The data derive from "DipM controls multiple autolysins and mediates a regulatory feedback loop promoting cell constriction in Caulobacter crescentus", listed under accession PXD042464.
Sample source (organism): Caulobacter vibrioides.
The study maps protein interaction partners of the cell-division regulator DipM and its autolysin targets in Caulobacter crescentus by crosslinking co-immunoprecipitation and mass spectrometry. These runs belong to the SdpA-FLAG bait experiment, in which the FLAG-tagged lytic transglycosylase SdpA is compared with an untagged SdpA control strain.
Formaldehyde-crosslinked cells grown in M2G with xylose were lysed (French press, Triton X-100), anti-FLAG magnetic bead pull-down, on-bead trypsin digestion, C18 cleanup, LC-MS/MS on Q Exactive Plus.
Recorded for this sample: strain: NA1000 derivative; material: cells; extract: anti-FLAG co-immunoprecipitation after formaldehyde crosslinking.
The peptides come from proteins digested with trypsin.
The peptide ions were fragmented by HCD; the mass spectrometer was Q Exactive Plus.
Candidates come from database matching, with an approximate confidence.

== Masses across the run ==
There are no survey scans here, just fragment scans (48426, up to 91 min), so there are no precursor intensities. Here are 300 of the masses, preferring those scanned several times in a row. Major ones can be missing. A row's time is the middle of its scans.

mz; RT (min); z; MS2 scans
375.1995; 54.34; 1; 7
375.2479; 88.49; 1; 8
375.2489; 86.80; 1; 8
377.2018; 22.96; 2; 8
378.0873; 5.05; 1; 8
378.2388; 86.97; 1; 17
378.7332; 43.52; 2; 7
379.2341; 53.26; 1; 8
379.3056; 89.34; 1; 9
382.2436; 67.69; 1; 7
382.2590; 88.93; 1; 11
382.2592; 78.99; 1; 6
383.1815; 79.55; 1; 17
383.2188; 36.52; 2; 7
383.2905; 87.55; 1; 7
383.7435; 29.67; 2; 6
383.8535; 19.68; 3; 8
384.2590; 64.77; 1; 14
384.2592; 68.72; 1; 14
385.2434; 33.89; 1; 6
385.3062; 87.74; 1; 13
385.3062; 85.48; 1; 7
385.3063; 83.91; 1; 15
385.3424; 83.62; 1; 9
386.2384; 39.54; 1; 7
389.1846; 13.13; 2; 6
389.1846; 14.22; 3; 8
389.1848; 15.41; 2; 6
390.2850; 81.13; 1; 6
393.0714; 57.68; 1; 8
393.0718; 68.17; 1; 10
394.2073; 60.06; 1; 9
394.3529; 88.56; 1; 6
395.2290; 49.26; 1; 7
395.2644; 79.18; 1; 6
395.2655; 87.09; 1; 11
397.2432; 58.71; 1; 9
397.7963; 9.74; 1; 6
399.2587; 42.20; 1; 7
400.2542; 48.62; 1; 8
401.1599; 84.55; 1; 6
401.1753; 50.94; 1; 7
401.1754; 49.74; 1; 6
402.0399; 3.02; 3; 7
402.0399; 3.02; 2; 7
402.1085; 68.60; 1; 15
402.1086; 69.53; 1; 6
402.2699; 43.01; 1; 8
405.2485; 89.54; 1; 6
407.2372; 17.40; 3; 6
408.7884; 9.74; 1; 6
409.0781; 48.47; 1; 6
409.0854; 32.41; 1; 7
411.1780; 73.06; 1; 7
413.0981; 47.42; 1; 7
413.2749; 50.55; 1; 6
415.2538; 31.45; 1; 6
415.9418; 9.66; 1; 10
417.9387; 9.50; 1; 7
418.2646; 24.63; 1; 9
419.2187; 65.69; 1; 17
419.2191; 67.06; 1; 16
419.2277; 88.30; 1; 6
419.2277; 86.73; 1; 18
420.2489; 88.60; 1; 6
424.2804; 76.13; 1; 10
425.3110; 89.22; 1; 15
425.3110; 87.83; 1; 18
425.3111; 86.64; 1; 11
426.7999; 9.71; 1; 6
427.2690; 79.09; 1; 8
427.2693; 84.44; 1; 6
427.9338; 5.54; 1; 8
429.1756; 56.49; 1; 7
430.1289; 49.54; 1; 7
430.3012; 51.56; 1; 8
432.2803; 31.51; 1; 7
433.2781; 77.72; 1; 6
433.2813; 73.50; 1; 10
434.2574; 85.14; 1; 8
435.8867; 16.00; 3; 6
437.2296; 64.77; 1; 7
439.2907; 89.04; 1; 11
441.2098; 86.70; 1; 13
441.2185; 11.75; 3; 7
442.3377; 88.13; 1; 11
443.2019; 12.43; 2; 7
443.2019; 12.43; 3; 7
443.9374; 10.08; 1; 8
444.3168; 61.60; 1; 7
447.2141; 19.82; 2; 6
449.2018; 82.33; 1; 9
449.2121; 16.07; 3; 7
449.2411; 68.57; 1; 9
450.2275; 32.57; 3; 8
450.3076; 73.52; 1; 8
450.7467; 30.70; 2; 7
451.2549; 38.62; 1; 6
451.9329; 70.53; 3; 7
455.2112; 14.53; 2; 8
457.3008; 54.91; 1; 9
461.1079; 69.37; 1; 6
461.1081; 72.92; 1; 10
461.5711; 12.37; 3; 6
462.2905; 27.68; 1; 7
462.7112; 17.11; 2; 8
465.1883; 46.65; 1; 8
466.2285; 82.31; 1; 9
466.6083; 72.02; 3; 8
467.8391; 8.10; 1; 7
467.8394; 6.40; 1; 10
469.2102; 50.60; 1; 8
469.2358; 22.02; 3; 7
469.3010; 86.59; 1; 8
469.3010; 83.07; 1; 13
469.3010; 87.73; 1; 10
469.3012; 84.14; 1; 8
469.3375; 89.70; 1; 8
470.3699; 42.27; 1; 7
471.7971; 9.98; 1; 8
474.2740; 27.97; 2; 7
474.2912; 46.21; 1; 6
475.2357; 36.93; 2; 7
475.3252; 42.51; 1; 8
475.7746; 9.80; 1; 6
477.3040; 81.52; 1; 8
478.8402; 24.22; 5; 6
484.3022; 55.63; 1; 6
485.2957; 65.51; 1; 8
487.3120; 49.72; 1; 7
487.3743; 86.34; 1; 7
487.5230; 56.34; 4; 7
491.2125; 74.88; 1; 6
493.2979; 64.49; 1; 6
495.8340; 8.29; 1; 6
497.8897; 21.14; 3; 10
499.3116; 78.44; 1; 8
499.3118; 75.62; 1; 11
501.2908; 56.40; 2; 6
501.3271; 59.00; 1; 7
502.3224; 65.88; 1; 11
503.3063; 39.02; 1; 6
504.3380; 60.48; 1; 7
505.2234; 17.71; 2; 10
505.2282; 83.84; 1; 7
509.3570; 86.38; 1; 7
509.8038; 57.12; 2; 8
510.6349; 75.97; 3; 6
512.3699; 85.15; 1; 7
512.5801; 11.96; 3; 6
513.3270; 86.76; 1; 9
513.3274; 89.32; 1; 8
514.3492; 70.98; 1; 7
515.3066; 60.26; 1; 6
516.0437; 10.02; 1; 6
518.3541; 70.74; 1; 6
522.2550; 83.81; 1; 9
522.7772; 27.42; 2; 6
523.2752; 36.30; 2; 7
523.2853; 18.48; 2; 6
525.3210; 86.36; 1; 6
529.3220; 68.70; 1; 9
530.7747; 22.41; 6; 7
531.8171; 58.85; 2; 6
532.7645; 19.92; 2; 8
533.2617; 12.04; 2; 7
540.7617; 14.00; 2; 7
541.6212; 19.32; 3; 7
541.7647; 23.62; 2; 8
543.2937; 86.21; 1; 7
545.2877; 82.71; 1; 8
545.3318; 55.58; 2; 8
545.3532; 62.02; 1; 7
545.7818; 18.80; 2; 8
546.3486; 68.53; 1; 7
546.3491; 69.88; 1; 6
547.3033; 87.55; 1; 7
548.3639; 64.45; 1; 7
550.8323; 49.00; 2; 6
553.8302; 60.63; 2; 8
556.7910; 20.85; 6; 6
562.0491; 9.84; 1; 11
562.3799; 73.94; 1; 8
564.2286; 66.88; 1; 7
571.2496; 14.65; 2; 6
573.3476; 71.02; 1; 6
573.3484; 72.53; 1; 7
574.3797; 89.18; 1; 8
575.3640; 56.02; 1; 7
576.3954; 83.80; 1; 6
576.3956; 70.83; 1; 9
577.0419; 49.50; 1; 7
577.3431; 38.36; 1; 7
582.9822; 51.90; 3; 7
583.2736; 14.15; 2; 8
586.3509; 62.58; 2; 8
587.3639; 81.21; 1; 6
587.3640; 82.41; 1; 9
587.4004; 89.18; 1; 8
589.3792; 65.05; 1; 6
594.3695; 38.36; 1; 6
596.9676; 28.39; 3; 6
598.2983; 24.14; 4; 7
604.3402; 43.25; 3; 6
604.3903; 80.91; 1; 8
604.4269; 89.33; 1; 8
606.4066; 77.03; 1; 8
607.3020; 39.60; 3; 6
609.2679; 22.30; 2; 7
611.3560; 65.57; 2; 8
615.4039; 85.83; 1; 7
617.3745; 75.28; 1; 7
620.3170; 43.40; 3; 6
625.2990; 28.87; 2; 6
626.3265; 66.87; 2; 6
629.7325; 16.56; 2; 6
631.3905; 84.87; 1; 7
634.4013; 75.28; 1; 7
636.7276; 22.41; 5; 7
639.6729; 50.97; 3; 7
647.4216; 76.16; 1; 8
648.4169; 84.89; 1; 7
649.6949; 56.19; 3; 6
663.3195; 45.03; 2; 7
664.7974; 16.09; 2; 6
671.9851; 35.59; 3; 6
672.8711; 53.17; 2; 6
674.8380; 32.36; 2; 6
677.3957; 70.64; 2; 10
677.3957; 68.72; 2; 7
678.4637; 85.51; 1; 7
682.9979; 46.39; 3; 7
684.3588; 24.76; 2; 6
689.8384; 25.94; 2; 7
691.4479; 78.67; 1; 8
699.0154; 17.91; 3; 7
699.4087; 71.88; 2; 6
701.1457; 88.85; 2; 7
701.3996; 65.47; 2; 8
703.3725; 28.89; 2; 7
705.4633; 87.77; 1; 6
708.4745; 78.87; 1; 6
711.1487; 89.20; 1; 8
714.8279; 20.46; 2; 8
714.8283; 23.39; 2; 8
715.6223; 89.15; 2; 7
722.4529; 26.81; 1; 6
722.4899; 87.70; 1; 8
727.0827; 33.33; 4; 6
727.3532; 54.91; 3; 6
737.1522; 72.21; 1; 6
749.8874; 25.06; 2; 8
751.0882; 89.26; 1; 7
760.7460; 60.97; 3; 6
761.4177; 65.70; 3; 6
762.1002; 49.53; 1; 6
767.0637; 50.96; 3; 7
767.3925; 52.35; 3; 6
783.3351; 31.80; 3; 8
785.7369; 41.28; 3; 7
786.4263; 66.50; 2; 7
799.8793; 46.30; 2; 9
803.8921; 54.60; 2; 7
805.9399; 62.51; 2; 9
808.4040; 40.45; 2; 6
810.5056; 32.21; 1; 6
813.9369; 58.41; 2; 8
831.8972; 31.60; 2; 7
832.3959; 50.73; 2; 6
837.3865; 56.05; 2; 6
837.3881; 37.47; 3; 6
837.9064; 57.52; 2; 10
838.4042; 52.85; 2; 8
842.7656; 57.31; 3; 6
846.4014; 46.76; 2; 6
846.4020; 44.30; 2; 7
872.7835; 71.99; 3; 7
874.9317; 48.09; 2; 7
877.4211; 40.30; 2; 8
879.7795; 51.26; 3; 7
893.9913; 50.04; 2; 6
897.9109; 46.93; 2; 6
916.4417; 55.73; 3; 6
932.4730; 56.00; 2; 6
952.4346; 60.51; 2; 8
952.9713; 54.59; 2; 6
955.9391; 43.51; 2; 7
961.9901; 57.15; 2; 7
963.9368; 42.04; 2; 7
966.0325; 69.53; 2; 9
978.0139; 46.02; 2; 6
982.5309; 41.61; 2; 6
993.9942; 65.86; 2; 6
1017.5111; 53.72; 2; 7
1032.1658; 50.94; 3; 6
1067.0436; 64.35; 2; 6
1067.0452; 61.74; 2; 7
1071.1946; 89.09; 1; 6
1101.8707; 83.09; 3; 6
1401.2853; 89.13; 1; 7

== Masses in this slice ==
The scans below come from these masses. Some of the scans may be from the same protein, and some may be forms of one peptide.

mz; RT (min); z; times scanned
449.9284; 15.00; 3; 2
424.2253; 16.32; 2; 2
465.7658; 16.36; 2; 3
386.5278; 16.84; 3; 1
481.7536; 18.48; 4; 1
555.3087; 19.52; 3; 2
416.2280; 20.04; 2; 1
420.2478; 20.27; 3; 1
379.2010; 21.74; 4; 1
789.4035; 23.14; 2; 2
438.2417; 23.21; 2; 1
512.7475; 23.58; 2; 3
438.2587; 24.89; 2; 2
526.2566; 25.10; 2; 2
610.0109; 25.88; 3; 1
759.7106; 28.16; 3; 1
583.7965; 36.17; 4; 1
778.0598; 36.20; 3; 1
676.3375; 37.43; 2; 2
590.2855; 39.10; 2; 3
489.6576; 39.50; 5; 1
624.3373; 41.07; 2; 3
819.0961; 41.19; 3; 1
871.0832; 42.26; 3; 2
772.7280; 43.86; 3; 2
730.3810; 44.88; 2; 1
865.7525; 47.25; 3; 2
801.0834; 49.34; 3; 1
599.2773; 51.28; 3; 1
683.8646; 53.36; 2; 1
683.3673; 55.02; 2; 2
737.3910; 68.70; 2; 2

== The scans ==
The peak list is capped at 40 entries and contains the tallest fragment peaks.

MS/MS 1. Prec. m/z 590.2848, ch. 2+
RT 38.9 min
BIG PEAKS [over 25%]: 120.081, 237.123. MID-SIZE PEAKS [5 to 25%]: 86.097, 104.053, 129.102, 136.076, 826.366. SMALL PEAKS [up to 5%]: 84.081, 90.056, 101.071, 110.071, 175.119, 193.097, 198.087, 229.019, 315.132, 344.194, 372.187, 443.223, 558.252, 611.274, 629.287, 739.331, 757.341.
Peptide call: SGVGAADAGASVFA
Assignment confidence: 0.99
From: Phosphogluconate dehydratase (edd, A0A0H3CB86)
Fragment ions:
imm(F): 120.081
y2: 237.123
b11-18: 826.366
int. GAAD: 315.132
b10-18: 739.331
b8-18: 611.274
b6: 443.223
y1: 90.056
b5: 372.187
b10: 757.341
b8: 629.287
a5: 344.194
b7: 558.252

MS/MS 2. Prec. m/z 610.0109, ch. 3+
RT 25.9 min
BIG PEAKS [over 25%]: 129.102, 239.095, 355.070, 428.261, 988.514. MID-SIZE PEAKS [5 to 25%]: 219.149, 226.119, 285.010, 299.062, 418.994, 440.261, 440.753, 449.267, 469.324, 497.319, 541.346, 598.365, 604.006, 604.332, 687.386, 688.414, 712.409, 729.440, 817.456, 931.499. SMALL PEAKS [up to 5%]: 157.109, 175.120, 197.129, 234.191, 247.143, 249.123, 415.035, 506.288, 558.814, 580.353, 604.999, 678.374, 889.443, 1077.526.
Peptide call: RVAAVTNKGNEFIPVGR
Assignment confidence: 0.99
From: Phosphogluconate dehydratase (edd, A0A0H3CB86)
Fragment ions:
y4: 428.261
y9: 988.514
b5: 497.319
y6: 688.414
b7: 712.409
y8: 931.499
precursor-17(3+): 604.332
b9(2+): 449.267
b9-17(2+): 440.753
y5: 541.346
y7: 817.456
b6: 598.365
b9-18(2+): 440.261
precursor-18(3+): 604.006
a5: 469.324
y1: 175.120
y10(2+): 558.814
b6-18: 580.353
b10(2+): 506.288
int. PV: 197.129
y1-18: 157.109

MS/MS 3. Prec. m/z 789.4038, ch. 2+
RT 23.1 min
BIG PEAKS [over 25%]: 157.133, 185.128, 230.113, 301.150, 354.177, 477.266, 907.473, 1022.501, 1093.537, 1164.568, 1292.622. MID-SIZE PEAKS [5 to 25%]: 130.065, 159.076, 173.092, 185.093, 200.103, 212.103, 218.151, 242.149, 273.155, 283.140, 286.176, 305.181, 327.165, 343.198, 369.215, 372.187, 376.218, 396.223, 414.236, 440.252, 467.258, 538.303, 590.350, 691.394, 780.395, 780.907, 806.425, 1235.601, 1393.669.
Peptide call: IATGAAADTDTLTASAK
Assignment confidence: 0.99
From: 2-isopropylmalate synthase (leuA, B8H607)
Fragment ions:
y11: 1093.537
y12: 1164.568
y10: 1022.501
b2: 185.128
int. ATG: 230.113
int. ATGA: 301.150
y9: 907.473
a2: 157.133
y14: 1292.622
y5: 477.266
y8: 806.425
y7: 691.394
int. TG: 159.076
y4: 376.218
int. ATG-18: 212.103
y3: 305.181
y13: 1235.601
b5-18: 396.223
b3: 286.176
b6-18: 467.258
b5: 414.236
int. GAA: 200.103
precursor-18(2+): 780.395
y15: 1393.669
int. AT: 173.092
y2: 218.151
y6: 590.350
b7-18: 538.303
b4: 343.198

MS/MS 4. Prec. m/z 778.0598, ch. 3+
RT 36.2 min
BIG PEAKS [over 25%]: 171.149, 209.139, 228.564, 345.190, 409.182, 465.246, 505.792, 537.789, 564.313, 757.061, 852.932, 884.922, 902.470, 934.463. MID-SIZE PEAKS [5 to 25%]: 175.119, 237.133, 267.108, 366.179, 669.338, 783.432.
Peptide call: VVEHVDITSYDARPIIDSM[+15.9949]R
Assignment confidence: 0.90
From: Deoxyhypusine synthase-like protein (CC_0359, Q9AB72)
Fragment ions:
y9(2+): 537.789
y15(2+): 884.922
y15-64(2+): 852.932
y9-64(2+): 505.792
y16-64(2+): 902.470
a2: 171.149
b4: 465.246
b5: 564.313
y3: 409.182
y3-64: 345.190
int. HV-28: 209.139
y16(2+): 934.463
int. HV: 237.133
y7-64: 783.432
int. EH: 267.108
int. VEH: 366.179
y1: 175.119

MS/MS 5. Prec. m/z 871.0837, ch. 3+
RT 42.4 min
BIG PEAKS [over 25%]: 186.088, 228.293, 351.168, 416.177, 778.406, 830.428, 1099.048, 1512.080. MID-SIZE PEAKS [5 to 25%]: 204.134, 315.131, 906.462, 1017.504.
Peptide call: NAETYEIMKPEDVGQGATNLVM[+15.9949]GK
Assignment confidence: 0.90
From: 2-isopropylmalate synthase (leuA, B8H607)
Fragment ions:
b2: 186.088
y7: 778.406
y3: 351.168
y16(2+): 830.428
b4: 416.177
y10-17: 1017.504
y9: 906.462
b3: 315.131
y2: 204.134

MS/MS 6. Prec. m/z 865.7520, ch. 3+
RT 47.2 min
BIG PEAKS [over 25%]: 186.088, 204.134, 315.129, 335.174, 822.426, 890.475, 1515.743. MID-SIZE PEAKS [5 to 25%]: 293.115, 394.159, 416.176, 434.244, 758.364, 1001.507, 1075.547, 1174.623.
Against scan 5, the neutral mass is about 16.00 Da lighter. Shared peaks include scan 5's b2, b3, b4 and y2. Moved by the same mass, divided by the ion's charge: scan 5's y3 to 335.174, y9 to 890.475, y16(2+) to 822.426.
Peptide call: NAETYEIMKPEDVGQGATNLVMGK
Assignment confidence: 0.90
From: 2-isopropylmalate synthase (leuA, B8H607)
Fragment ions:
b2: 186.088
y15: 1515.743
b3: 315.129
y3: 335.174
y2: 204.134
y16(2+): 822.426
y9: 890.475
y11: 1075.547
y12: 1174.623
y10-17: 1001.507
b4: 416.176
int. YE: 293.115
y4: 434.244
int. ETY: 394.159

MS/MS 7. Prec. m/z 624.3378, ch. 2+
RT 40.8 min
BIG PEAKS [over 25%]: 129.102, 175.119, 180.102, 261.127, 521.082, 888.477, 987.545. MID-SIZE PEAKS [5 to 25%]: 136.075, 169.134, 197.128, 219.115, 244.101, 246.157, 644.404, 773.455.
Peptide call: IM[+15.9949]VDEATLLAR
Assignment confidence: 0.99
From: Phosphogluconate dehydratase (edd, A0A0H3CB86)
Fragment ions:
y9: 987.545
b2: 261.127
y8: 888.477
y1: 175.119
y7: 773.455
b2-64: 197.128
y6: 644.404
y2: 246.157

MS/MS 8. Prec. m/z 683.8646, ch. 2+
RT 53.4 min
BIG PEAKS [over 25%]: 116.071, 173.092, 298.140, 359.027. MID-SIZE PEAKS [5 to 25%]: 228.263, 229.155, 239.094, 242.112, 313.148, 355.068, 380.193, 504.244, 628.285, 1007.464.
Peptide call: TASAPAEPAAASLLP
Assignment confidence: 0.90
From: 1-acyl-sn-glycerol-3-phosphate acyltransferase (CCNA_01932, A0A0H3C7S4)
Fragment ions:
y1: 116.071
b2: 173.092
int. PAE: 298.140
b7: 628.285
b12-18: 1007.464
b3-18: 242.112
y2: 229.155
b4-18: 313.148

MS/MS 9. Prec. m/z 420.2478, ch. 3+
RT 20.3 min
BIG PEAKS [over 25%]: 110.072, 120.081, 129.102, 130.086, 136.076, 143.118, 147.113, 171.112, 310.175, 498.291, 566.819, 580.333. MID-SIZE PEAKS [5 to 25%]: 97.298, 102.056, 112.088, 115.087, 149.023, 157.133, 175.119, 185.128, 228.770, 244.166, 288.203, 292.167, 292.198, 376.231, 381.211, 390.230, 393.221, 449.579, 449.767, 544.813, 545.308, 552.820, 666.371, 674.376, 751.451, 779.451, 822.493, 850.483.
Peptide call: VAVRQPNLAYK
Assignment confidence: 0.99
From: NADH-ubiquinone oxidoreductase subunit (CCNA_03718, A0A0H3CCA7)
Fragment ions:
y1-18: 129.102
y1: 147.113
a2: 143.118
imm(Y): 136.076
y1-17: 130.086
y10(2+): 580.333
y2: 310.175
b2: 171.112
y9(2+): 544.813
int. LA-28: 157.133
y2-18: 292.167
y3: 381.211
int. LA: 185.128
imm(R-17): 112.088

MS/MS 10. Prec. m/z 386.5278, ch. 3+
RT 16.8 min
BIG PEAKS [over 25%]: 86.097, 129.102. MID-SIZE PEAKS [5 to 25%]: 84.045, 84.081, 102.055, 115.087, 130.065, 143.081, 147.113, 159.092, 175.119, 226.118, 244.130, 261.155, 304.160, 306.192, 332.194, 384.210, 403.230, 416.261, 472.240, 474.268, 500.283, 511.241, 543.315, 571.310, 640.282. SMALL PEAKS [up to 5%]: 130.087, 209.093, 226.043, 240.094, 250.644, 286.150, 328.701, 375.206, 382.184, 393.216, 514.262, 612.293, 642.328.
Peptide call: EGWREPVER
Assignment confidence: 0.99
From: Glycosyltransferase involved in cell wall biogenesis (CCNA_01392, A0A0H3C6E9)
Fragment ions:
y3: 403.230
y1: 175.119
imm(W): 159.092
imm(E-18): 84.045
y2: 304.160
a1: 102.055
y4: 500.283
b4-18: 511.241
b5-18: 640.282
y6-18(2+): 384.210
y2-18: 286.150
y5-17: 612.293
y4(2+): 250.644
y6(2+): 393.216
Likely interfering peptide: LDKDVIAAANK [z=3] - y1 147.113, y2 261.155, y3 332.194, b4 472.240, y5 474.268, b5 571.310

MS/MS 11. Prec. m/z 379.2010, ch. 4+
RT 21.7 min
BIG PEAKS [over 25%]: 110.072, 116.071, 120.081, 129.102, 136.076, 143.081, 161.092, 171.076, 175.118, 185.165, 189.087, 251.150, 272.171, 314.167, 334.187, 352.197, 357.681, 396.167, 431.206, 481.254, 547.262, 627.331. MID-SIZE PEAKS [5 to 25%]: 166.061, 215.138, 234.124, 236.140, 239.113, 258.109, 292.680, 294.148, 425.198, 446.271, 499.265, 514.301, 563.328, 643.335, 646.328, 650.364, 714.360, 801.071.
Peptide call: IHTFISTSPVHM[+15.9949]K
Assignment confidence: 0.99
From: 2-isopropylmalate synthase (leuA, B8H607)
Fragment ions:
b2: 251.150
imm(F): 120.081
b3: 352.197
int. ST-28: 161.092
y5(2+): 314.167
y1-18: 129.102
int. ST-18: 171.076
imm(H): 110.072
b3-18: 334.187
b4-18: 481.254
int. ST: 189.087
y3: 431.206
y6(2+): 357.681
y5: 627.331
y5-64: 563.328
y2: 294.148
y6: 714.360
b4: 499.265
int. HT: 239.113
y6-64: 650.364

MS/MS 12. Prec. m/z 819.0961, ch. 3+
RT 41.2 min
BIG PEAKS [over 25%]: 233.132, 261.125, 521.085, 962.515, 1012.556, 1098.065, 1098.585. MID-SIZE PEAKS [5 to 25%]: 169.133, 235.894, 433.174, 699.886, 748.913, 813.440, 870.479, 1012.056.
Peptide call: M[+15.9949]LGDVGQIEVVQANVRNPSSVAR
Assignment confidence: 0.60
Runners-up: another sequence or form (confidence 0.40)
From: NADH-ubiquinone oxidoreductase subunit (CCNA_03718, A0A0H3CCA7), if the peptide is right
Fragment ions:
y18(2+): 962.515
y21(2+): 1098.065
a2: 233.132
y19(2+) M+1: 1012.556
b2: 261.125
y15(2+): 813.440
b4: 433.174
y19(2+): 1012.056
y14(2+): 748.913

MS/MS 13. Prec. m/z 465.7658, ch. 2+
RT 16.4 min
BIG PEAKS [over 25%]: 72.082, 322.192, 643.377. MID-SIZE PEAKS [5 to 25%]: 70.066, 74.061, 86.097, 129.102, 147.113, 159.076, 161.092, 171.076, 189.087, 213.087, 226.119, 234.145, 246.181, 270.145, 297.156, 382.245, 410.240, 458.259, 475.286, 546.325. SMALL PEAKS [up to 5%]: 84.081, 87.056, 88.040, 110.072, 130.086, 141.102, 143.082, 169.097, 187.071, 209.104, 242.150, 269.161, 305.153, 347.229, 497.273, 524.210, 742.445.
Peptide call: TSVPAGAISK
Assignment confidence: 0.99
From: 2-isopropylmalate synthase (leuA, B8H607)
Fragment ions:
imm(V): 72.082
y7: 643.377
y7(2+): 322.192
b2: 189.087
int. PAGA: 297.156
b3-18: 270.145
b2-18: 171.076
imm(P): 70.066
a2: 161.092
int. PAGAI: 410.240
imm(L/I): 86.097
y5-17: 458.259
y5: 475.286
y1-18: 129.102
y6: 546.325
y1: 147.113
a1: 74.061
y2: 234.145
int. PAG: 226.119
y3: 347.229
y8: 742.445
int. PA: 169.097
int. PA-28: 141.102
imm(K-17): 84.081
int. PAGAIS: 497.273
y1-17: 130.086
int. GAI: 242.150

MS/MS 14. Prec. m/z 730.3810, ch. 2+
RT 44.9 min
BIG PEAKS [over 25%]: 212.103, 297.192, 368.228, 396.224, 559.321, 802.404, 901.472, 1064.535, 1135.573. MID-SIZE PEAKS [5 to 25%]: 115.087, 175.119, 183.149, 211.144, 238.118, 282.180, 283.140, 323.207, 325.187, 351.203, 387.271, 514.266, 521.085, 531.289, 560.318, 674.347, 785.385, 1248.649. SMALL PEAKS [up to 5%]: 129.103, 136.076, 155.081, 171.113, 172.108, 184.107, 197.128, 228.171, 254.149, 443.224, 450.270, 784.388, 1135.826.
Peptide call: GGPLAYVQDGDVIR
Assignment confidence: 0.99
From: Phosphogluconate dehydratase (edd, A0A0H3CB86)
Fragment ions:
y9: 1064.535
b3: 212.103
y10: 1135.573
y8: 901.472
y7: 802.404
y5: 559.321
a5: 368.228
a4: 297.192
b5: 396.224
int. PL-28: 183.149
y6: 674.347
y1: 175.119
b4: 325.187
y3: 387.271
int. PL: 211.144
int. PLA: 282.180
y7-17: 785.385
y11: 1248.649
y7-18: 784.388
int. GP: 155.081
imm(Y): 136.076
a3: 184.107

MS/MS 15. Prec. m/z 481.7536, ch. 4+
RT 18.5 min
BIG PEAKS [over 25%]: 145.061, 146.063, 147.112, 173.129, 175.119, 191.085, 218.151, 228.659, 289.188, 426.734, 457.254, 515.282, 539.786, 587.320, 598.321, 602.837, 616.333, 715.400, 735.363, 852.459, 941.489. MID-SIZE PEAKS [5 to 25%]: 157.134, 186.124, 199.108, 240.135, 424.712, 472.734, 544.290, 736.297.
Peptide call: MSGASGKTPAAIHVTPEAAK
Assignment confidence: 0.90
From: Phosphogluconate dehydratase (edd, A0A0H3CB86)
Fragment ions:
y6: 616.333
y1: 147.112
y8(2+): 426.734
y5: 515.282
y12(2+): 602.837
y8: 852.459
a2: 191.085
y2: 218.151
y7: 715.400
int. SG: 145.061
y19(3+): 598.321
y3: 289.188
int. TP: 199.108
int. PAA: 240.135
int. GK: 186.124

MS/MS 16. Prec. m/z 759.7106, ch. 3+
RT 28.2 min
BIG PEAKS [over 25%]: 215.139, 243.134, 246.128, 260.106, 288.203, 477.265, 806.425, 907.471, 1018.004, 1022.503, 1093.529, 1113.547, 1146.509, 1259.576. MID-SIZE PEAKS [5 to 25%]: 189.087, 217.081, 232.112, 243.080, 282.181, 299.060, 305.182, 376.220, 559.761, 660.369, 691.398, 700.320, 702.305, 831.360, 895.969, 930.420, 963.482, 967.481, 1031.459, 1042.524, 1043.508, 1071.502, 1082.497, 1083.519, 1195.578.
Relative to scan 3, this peptide measures about 699.32 Da heavier. Recurring here: scan 3's y3, y4, y5, y7, y8, y9, y10 and y11. Moved by the same mass: that scan's b4 to 1042.524 (b10 here), b5 to 1113.547 (b11 here).
Peptide call: LEEDGRIATGAAADTDTLTASAK
Assignment confidence: 0.99
From: 2-isopropylmalate synthase (leuA, B8H607)
Fragment ions:
a2: 215.139
y10: 1022.503
b2: 243.134
y9: 907.471
y11: 1093.529
y5: 477.265
b11: 1113.547
y21(2+): 1018.004
y8: 806.425
b6: 700.320
y7: 691.398
y4: 376.220
int. DT: 217.081
b10: 1042.524
int. DT-28: 189.087
b9-18: 967.481
y3: 305.182
y19(2+): 895.969

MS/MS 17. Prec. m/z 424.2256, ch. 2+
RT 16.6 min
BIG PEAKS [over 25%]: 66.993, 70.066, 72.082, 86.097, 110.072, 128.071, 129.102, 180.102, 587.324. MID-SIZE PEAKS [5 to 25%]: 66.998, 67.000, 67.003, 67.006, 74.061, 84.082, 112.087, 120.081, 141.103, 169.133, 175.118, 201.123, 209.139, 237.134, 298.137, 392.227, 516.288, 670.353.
Peptide call: LM[+15.9949]AGNLGR
Assignment confidence: 0.90
From: Phosphogluconate dehydratase (edd, A0A0H3CB86)
Fragment ions:
imm(L/I): 86.097
y6: 587.324
y5: 516.288
precursor-64(2+): 392.227
y1: 175.118
imm(R-17): 112.087

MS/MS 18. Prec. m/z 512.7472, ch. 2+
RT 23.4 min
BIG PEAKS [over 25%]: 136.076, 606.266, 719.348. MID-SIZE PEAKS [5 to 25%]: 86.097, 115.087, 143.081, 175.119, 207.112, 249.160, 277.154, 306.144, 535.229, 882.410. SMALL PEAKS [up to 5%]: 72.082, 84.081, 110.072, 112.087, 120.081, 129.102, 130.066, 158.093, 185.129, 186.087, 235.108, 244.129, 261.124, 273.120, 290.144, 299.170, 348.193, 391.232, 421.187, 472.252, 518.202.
Peptide call: AAYLANMDR
Assignment confidence: 0.99
From: Phosphogluconate dehydratase (edd, A0A0H3CB86)
Fragment ions:
imm(Y): 136.076
y5: 606.266
y6: 719.348
a2: 115.087
y1: 175.119
int. YL-28: 249.160
imm(L/I): 86.097
b3: 306.144
y4: 535.229
y7: 882.410
b2: 143.081
int. AY-28: 207.112
int. YL: 277.154
int. AY: 235.108
y3: 421.187
int. AN: 186.087
y4-17: 518.202
y2-17: 273.120
int. AYL: 348.193
y2: 290.144
imm(R-17): 112.087
y1-17: 158.093
int. LA: 185.129
b5-18: 472.252
int. LAN: 299.170

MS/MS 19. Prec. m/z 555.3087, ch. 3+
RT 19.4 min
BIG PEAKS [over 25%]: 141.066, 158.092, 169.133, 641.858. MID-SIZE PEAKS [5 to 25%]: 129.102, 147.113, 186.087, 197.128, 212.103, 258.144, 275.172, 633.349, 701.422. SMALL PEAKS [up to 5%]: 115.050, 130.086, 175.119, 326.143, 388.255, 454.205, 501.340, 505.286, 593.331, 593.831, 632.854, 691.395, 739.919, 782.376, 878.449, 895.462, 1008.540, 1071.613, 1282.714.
Peptide call: NAPVPNNQKAELLQK
Assignment confidence: 0.99
From: Deoxyhypusine synthase-like protein (CC_0359, Q9AB72)
Fragment ions:
y11(2+): 641.858
a2: 158.092
int. PV-28: 169.133
b2: 186.087
int. PV: 197.128
y11-17(2+): 633.349
y1: 147.113
y1-18: 129.102
int. PN: 212.103
y2-17: 258.144
y6: 701.422
y2: 275.172
y11: 1282.714
int. PNNQ: 454.205
y12(2+): 691.395
y9: 1071.613
y10(2+) M+1: 593.831
int. PNN: 326.143
y13(2+): 739.919
y3: 388.255
y4: 501.340
y1-17: 130.086
y10(2+): 593.331
y11-18(2+): 632.854

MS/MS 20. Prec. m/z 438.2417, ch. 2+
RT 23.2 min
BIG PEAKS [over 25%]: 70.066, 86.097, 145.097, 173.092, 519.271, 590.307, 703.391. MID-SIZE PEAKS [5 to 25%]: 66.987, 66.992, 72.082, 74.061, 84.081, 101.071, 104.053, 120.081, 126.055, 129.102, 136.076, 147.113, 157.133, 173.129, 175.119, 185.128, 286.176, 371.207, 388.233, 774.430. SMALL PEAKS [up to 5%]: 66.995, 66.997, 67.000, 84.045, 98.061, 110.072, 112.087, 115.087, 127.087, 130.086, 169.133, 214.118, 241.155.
Peptide call: TALAMNVR
Assignment confidence: 0.99
From: Killing protein CdzC (cdzC, A0A0H3IXM9)
Fragment ions:
a2: 145.097
imm(L/I): 86.097
b2: 173.092
y5: 590.307
y6: 703.391
y4: 519.271
int. AL-28: 157.133
a1: 74.061
int. AL: 185.128
imm(V): 72.082
y1: 175.119
b3: 286.176
y3: 388.233
y3-17: 371.207
y7: 774.430
imm(M): 104.053
imm(R-17): 112.087
int. NV: 214.118

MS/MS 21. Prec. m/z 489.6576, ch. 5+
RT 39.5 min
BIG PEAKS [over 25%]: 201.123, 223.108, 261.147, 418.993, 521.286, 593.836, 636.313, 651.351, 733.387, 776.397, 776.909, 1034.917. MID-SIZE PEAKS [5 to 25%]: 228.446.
Peptide call: VVEHVDITSYDARPIIDSMRK
Assignment confidence: 0.90
From: Deoxyhypusine synthase-like protein (CC_0359, Q9AB72)
Fragment ions:
y13(2+): 776.397
y11(2+): 651.351
y10(2+): 593.836
y5: 636.313
y4(2+): 261.147
y4: 521.286

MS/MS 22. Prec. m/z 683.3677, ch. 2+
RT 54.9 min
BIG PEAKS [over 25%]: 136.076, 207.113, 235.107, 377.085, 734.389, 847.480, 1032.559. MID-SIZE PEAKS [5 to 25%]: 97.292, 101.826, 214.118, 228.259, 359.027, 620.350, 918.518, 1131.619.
Peptide call: AYVNALNNLFAR
Assignment confidence: 0.99
From: 2-isopropylmalate synthase (leuA, B8H607)
Fragment ions:
b2: 235.107
y9: 1032.559
a2: 207.113
y7: 847.480
imm(Y): 136.076
y6: 734.389
y8: 918.518
y10: 1131.619
y5: 620.350
int. VN: 214.118

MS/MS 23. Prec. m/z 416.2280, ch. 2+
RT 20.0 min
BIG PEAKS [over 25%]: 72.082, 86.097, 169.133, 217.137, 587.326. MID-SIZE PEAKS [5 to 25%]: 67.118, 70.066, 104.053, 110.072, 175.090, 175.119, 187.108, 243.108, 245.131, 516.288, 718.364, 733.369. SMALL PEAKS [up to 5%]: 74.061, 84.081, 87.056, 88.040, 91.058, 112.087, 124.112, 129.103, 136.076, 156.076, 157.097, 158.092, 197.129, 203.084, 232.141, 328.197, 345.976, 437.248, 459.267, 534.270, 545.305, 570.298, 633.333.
Relative to scan 17, this peptide measures about 16.00 Da lighter. Shared peaks include scan 17's y1, y5 and y6.
Peptide call: LMAGNLGR
Assignment confidence: 0.99
From: Phosphogluconate dehydratase (edd, A0A0H3CB86)
Fragment ions:
imm(L/I): 86.097
y6: 587.326
a2: 217.137
y7: 718.364
imm(M): 104.053
y5: 516.288
b2: 245.131
y1: 175.119
int. AGN: 243.108
int. MA-28: 175.090
y3-17: 328.197
y2: 232.141
y1-17: 158.092
imm(N): 87.056
int. MA: 203.084
y6-17: 570.298
y4: 459.267
imm(R-17): 112.087

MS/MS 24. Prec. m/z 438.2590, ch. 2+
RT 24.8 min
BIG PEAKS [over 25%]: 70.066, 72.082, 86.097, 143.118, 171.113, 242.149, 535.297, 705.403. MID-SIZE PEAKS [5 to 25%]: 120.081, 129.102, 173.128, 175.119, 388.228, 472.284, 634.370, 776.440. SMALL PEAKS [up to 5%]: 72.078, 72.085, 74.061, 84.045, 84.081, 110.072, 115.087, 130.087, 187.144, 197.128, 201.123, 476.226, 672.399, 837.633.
Peptide call: VAAVFVNR
Assignment confidence: 0.99
From: Endolytic murein transglycosylase (mltG, A0A0H3C7B6)
Fragment ions:
imm(V): 72.082
a2: 143.118
b2: 171.113
y6: 705.403
y4: 535.297
b3: 242.149
y7: 776.440
y5: 634.370
y1: 175.119
imm(F): 120.081
y3: 388.228

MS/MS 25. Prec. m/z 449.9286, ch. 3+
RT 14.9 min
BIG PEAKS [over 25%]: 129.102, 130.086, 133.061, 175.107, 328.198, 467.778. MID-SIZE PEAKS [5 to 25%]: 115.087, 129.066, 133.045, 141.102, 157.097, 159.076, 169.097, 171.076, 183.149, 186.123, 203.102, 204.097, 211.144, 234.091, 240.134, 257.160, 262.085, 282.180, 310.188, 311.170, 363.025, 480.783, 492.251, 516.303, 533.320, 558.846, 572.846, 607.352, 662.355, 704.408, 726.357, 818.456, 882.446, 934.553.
Peptide call: AGKAPAKPAAAPLAGG
Assignment confidence: 0.90
From: Endolytic murein transglycosylase (mltG, A0A0H3C7B6)
Fragment ions:
y2: 133.061
b11(2+): 467.778
b4: 328.198
b2: 129.066
b12(2+): 516.303
int. PL-28: 183.149
int. AP: 169.097
b3: 257.160
b3-17: 240.134
y3: 204.097
b4-17: 311.170
int. GK: 186.123
int. AP-28: 141.102
b4-18: 310.188
b7-17: 607.352
b11: 934.553
int. PL: 211.144
b8-17: 704.408
b13(2+): 572.846
int. APL: 282.180

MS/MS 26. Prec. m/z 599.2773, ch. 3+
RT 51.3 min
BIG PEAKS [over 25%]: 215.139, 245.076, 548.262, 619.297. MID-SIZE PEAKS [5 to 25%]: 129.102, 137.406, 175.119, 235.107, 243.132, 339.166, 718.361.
Peptide call: ELSFEEVDEVAGANMR
Assignment confidence: 0.90
From: Killing protein CdzC (cdzC, A0A0H3IXM9)
Fragment ions:
y5: 548.262
y6: 619.297
a2: 215.139
int. DE: 245.076
y1: 175.119
y7: 718.361
b2: 243.132
int. SF: 235.107

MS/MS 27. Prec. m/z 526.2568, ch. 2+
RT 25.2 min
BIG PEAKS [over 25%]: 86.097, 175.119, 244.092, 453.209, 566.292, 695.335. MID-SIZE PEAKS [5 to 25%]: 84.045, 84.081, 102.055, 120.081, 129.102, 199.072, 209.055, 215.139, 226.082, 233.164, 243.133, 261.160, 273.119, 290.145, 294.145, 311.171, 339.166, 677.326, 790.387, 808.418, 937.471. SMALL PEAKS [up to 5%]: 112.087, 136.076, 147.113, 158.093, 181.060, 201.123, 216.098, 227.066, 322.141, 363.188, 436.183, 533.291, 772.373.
Peptide call: ENLEIYDR
Assignment confidence: 0.99
From: 2-dehydro-3-deoxygluconokinase (CCNA_01563, A0A0H3C7R2)
Fragment ions:
imm(L/I): 86.097
y4: 566.292
y1: 175.119
y3: 453.209
y5: 695.335
b2: 244.092
imm(E-18): 84.045
b2-18: 226.082
y6: 808.418
a1: 102.055
b3-18: 339.166
int. LE: 243.133
y2: 290.145
y5-18: 677.326
int. LE-28: 215.139
y2-17: 273.119
imm(Y): 136.076
a2: 216.098
imm(R-17): 112.087
y3-17: 436.183
y1-17: 158.093
b2-17: 227.066

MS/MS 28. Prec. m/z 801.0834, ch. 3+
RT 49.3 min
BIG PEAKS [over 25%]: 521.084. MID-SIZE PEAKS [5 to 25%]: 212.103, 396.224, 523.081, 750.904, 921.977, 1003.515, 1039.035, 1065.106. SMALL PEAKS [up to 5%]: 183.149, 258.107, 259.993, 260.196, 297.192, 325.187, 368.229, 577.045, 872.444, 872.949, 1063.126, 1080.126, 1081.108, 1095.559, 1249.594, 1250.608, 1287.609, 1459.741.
Compared with scan 14, the neutral mass is about 941.48 Da heavier. The peaks in common include that scan's b3, b4 and b5.
Peptide call: GGPLAYVQDGDVIRVNAETGELK
Assignment confidence: 0.90
From: Phosphogluconate dehydratase (edd, A0A0H3CB86)
Fragment ions:
y18(2+): 1003.515
b3: 212.103
y19(2+): 1039.035
y17(2+): 921.977
y14(2+): 750.904
b5: 396.224
y16(2+) M+1: 872.949
a5: 368.229
y2: 260.196
a4: 297.192
y20(2+): 1095.559
y16(2+): 872.444
b4: 325.187

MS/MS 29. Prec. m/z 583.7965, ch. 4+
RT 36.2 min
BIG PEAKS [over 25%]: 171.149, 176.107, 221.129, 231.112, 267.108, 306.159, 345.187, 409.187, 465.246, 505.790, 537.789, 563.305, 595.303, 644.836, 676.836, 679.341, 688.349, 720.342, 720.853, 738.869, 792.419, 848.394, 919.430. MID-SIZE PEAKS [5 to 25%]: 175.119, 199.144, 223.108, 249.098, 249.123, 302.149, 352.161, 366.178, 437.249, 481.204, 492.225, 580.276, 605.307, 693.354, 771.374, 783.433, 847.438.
The same neutral mass as scan 4, in a different charge state and at about the same time. The peaks in common include scan 4's b4, y1, y3 and y9(2+).
Peptide call: VVEHVDITSYDARPIIDSM[+15.9949]R
Assignment confidence: 0.99
From: Deoxyhypusine synthase-like protein (CC_0359, Q9AB72)
Fragment ions:
b6: 679.341
y9-64(2+): 505.790
y9(2+): 537.789
y10(2+): 595.303
a2: 171.149
y10-64(2+): 563.305
y3-64: 345.187
y11-64(2+): 644.836
y3: 409.187
b7: 792.419
y11(2+): 676.836
b4: 465.246
int. EHVD: 481.204
int. VEH: 366.178
y7-64: 783.433
b2: 199.144
y1: 175.119
y7: 847.438
a4: 437.249
int. HVD: 352.161
Likely interfering peptide: FTAQDIADMR [z=2] - b2 249.123, y2 306.159, y4 492.225, y5 605.307, y7 848.394, y8 919.430

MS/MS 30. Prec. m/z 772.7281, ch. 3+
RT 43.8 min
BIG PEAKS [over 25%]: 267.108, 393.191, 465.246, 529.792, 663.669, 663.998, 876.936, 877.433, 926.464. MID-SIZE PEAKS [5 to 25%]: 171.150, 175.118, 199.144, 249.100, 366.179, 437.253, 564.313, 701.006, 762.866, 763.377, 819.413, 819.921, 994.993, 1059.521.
Relative to scan 29, the neutral mass is about 15.99 Da lighter. Recurring here: that scan's b2, b4 and y1. Moved by the same mass, divided by the ion's charge: that scan's y3 to 393.191, y9(2+) to 529.792.
Peptide call: VVEHVDITSYDARPIIDSMR
Assignment confidence: 0.90
From: Deoxyhypusine synthase-like protein (CC_0359, Q9AB72)
Fragment ions:
y16(2+): 926.464
y9(2+): 529.792
y15(2+) M+1: 877.433
y15(2+): 876.936
y3: 393.191
y17(3+) M+1: 663.998
b4: 465.246
int. EH: 267.108
y17(3+): 663.669
a4: 437.253
y17(2+): 994.993
y18(2+): 1059.521
y14(2+) M+1: 819.921
b2: 199.144
y1: 175.118
y14(2+): 819.413
b5: 564.313
a2: 171.150
int. VEH: 366.179
int. EH-18: 249.100

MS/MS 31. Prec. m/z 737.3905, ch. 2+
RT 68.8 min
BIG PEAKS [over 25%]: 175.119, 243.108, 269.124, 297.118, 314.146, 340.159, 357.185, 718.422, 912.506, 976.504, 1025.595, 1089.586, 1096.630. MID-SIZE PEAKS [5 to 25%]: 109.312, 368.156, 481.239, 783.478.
Peptide call: AGNAALEEIVM[+15.9949]ALR
Assignment confidence: 0.90
From: 2-isopropylmalate synthase (leuA, B8H607)
Fragment ions:
b3: 243.108
y9: 1089.586
b4: 314.146
y9-64: 1025.595
y8: 976.504
y6: 718.422
b4-17: 297.118
y8-64: 912.506
y1: 175.119
y10-64: 1096.630
b5-17: 368.156
b6-17: 481.239

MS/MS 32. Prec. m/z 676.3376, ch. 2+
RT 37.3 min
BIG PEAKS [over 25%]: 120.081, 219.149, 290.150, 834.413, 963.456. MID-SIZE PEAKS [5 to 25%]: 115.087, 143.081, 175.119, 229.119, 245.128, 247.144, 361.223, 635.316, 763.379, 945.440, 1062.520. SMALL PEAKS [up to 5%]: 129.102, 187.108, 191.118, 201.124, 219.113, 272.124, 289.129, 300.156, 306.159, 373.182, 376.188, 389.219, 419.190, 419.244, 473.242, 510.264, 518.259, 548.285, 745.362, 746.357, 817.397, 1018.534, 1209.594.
Peptide call: AAFVEAQSELMR
Assignment confidence: 0.99
From: Small ribosomal subunit protein bS20 (rpsT, B8GWW4)
Fragment ions:
imm(F): 120.081
y8: 963.456
b3: 290.150
y7: 834.413
int. FV-28: 219.149
y9: 1062.520
y6: 763.379
y5: 635.316
y1: 175.119
int. FV: 247.144
b2: 143.081
a2: 115.087
int. VE: 229.119
a4: 361.223
y8-18: 945.440
y2: 306.159
y4: 548.285
y3: 419.244
b4: 389.219
y10: 1209.594
int. VEA: 300.156
int. AF: 219.113
int. VE-28: 201.124
y6-17: 746.357
y6-18: 745.362
int. FVE: 376.188
int. AF-28: 191.118
y2-17: 289.129
y6-18(2+): 373.182
b5: 518.259

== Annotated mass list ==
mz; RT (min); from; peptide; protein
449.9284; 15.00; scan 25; AGKAPAKPAAAPLAGG; mltG
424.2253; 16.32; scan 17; LM[+15.9949]AGNLGR; edd
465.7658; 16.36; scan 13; TSVPAGAISK; leuA
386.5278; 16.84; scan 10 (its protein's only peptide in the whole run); EGWREPVER; Glycosyltransferase involved in cell wall biogenesis (A0A0H3C6E9) (rests on one peptide)
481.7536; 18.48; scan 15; MSGASGKTPAAIHVTPEAAK; edd
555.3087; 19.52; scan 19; NAPVPNNQKAELLQK; CC_0359
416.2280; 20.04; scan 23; LMAGNLGR; edd
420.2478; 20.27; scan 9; VAVRQPNLAYK; NADH-ubiquinone oxidoreductase subunit (A0A0H3CCA7)
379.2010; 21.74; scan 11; IHTFISTSPVHM[+15.9949]K; leuA
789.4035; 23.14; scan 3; IATGAAADTDTLTASAK; leuA
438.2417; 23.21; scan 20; TALAMNVR; cdzC
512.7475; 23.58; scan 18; AAYLANMDR; edd
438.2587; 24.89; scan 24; VAAVFVNR; mltG
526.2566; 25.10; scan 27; ENLEIYDR; 2-dehydro-3-deoxygluconokinase (A0A0H3C7R2)
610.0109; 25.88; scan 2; RVAAVTNKGNEFIPVGR; edd
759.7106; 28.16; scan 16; LEEDGRIATGAAADTDTLTASAK; leuA
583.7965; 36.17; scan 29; VVEHVDITSYDARPIIDSM[+15.9949]R; CC_0359
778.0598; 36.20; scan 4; VVEHVDITSYDARPIIDSM[+15.9949]R; CC_0359
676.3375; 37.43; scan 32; AAFVEAQSELMR; rpsT
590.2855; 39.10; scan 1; SGVGAADAGASVFA; edd
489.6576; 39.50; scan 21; VVEHVDITSYDARPIIDSMRK; CC_0359
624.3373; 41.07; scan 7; IM[+15.9949]VDEATLLAR; edd
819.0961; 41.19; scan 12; M[+15.9949]LGDVGQIEVVQANVRNPSSVAR (uncertain); NADH-ubiquinone oxidoreductase subunit (A0A0H3CCA7), if the peptide is right
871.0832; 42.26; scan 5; NAETYEIMKPEDVGQGATNLVM[+15.9949]GK; leuA
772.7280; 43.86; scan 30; VVEHVDITSYDARPIIDSMR; CC_0359
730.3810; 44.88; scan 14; GGPLAYVQDGDVIR; edd
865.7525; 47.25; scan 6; NAETYEIMKPEDVGQGATNLVMGK; leuA
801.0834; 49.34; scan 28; GGPLAYVQDGDVIRVNAETGELK; edd
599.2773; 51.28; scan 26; ELSFEEVDEVAGANMR; cdzC
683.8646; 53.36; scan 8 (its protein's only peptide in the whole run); TASAPAEPAAASLLP; 1-acyl-sn-glycerol-3-phosphate acyltransferase (A0A0H3C7S4) (rests on one peptide)
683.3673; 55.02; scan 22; AYVNALNNLFAR; leuA
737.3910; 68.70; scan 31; AGNAALEEIVM[+15.9949]ALR; leuA

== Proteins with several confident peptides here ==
- Scans 1, 2, 7, 14, 15, 17, 18, 23 and 28: 8 peptides of Phosphogluconate dehydratase (edd, A0A0H3CB86). These scans cover residues 23-31, 266-282, 424-431, 514-567 and 589-602 of its 602 residues.
- Scans 3, 5, 6, 11, 13, 16, 22 and 31: 7 peptides of 2-isopropylmalate synthase (leuA, B8H607). These scans cover residues 2-11, 106-118, 246-259, 317-340 and 476-510 of its 524 residues.
- Scans 4, 19, 21, 29 and 30: 3 peptides of Deoxyhypusine synthase-like protein (CC_0359, Q9AB72). These scans cover residues 19-54 of its 367 residues.
- Scans 20 and 26: 2 peptides of Killing protein CdzC (cdzC, A0A0H3IXM9). These scans cover residues 2-25 of its 86 residues.
- Scans 24 and 25: 2 peptides of Endolytic murein transglycosylase (mltG, A0A0H3C7B6). These scans cover residues 239-246 and 351-366 of its 366 residues.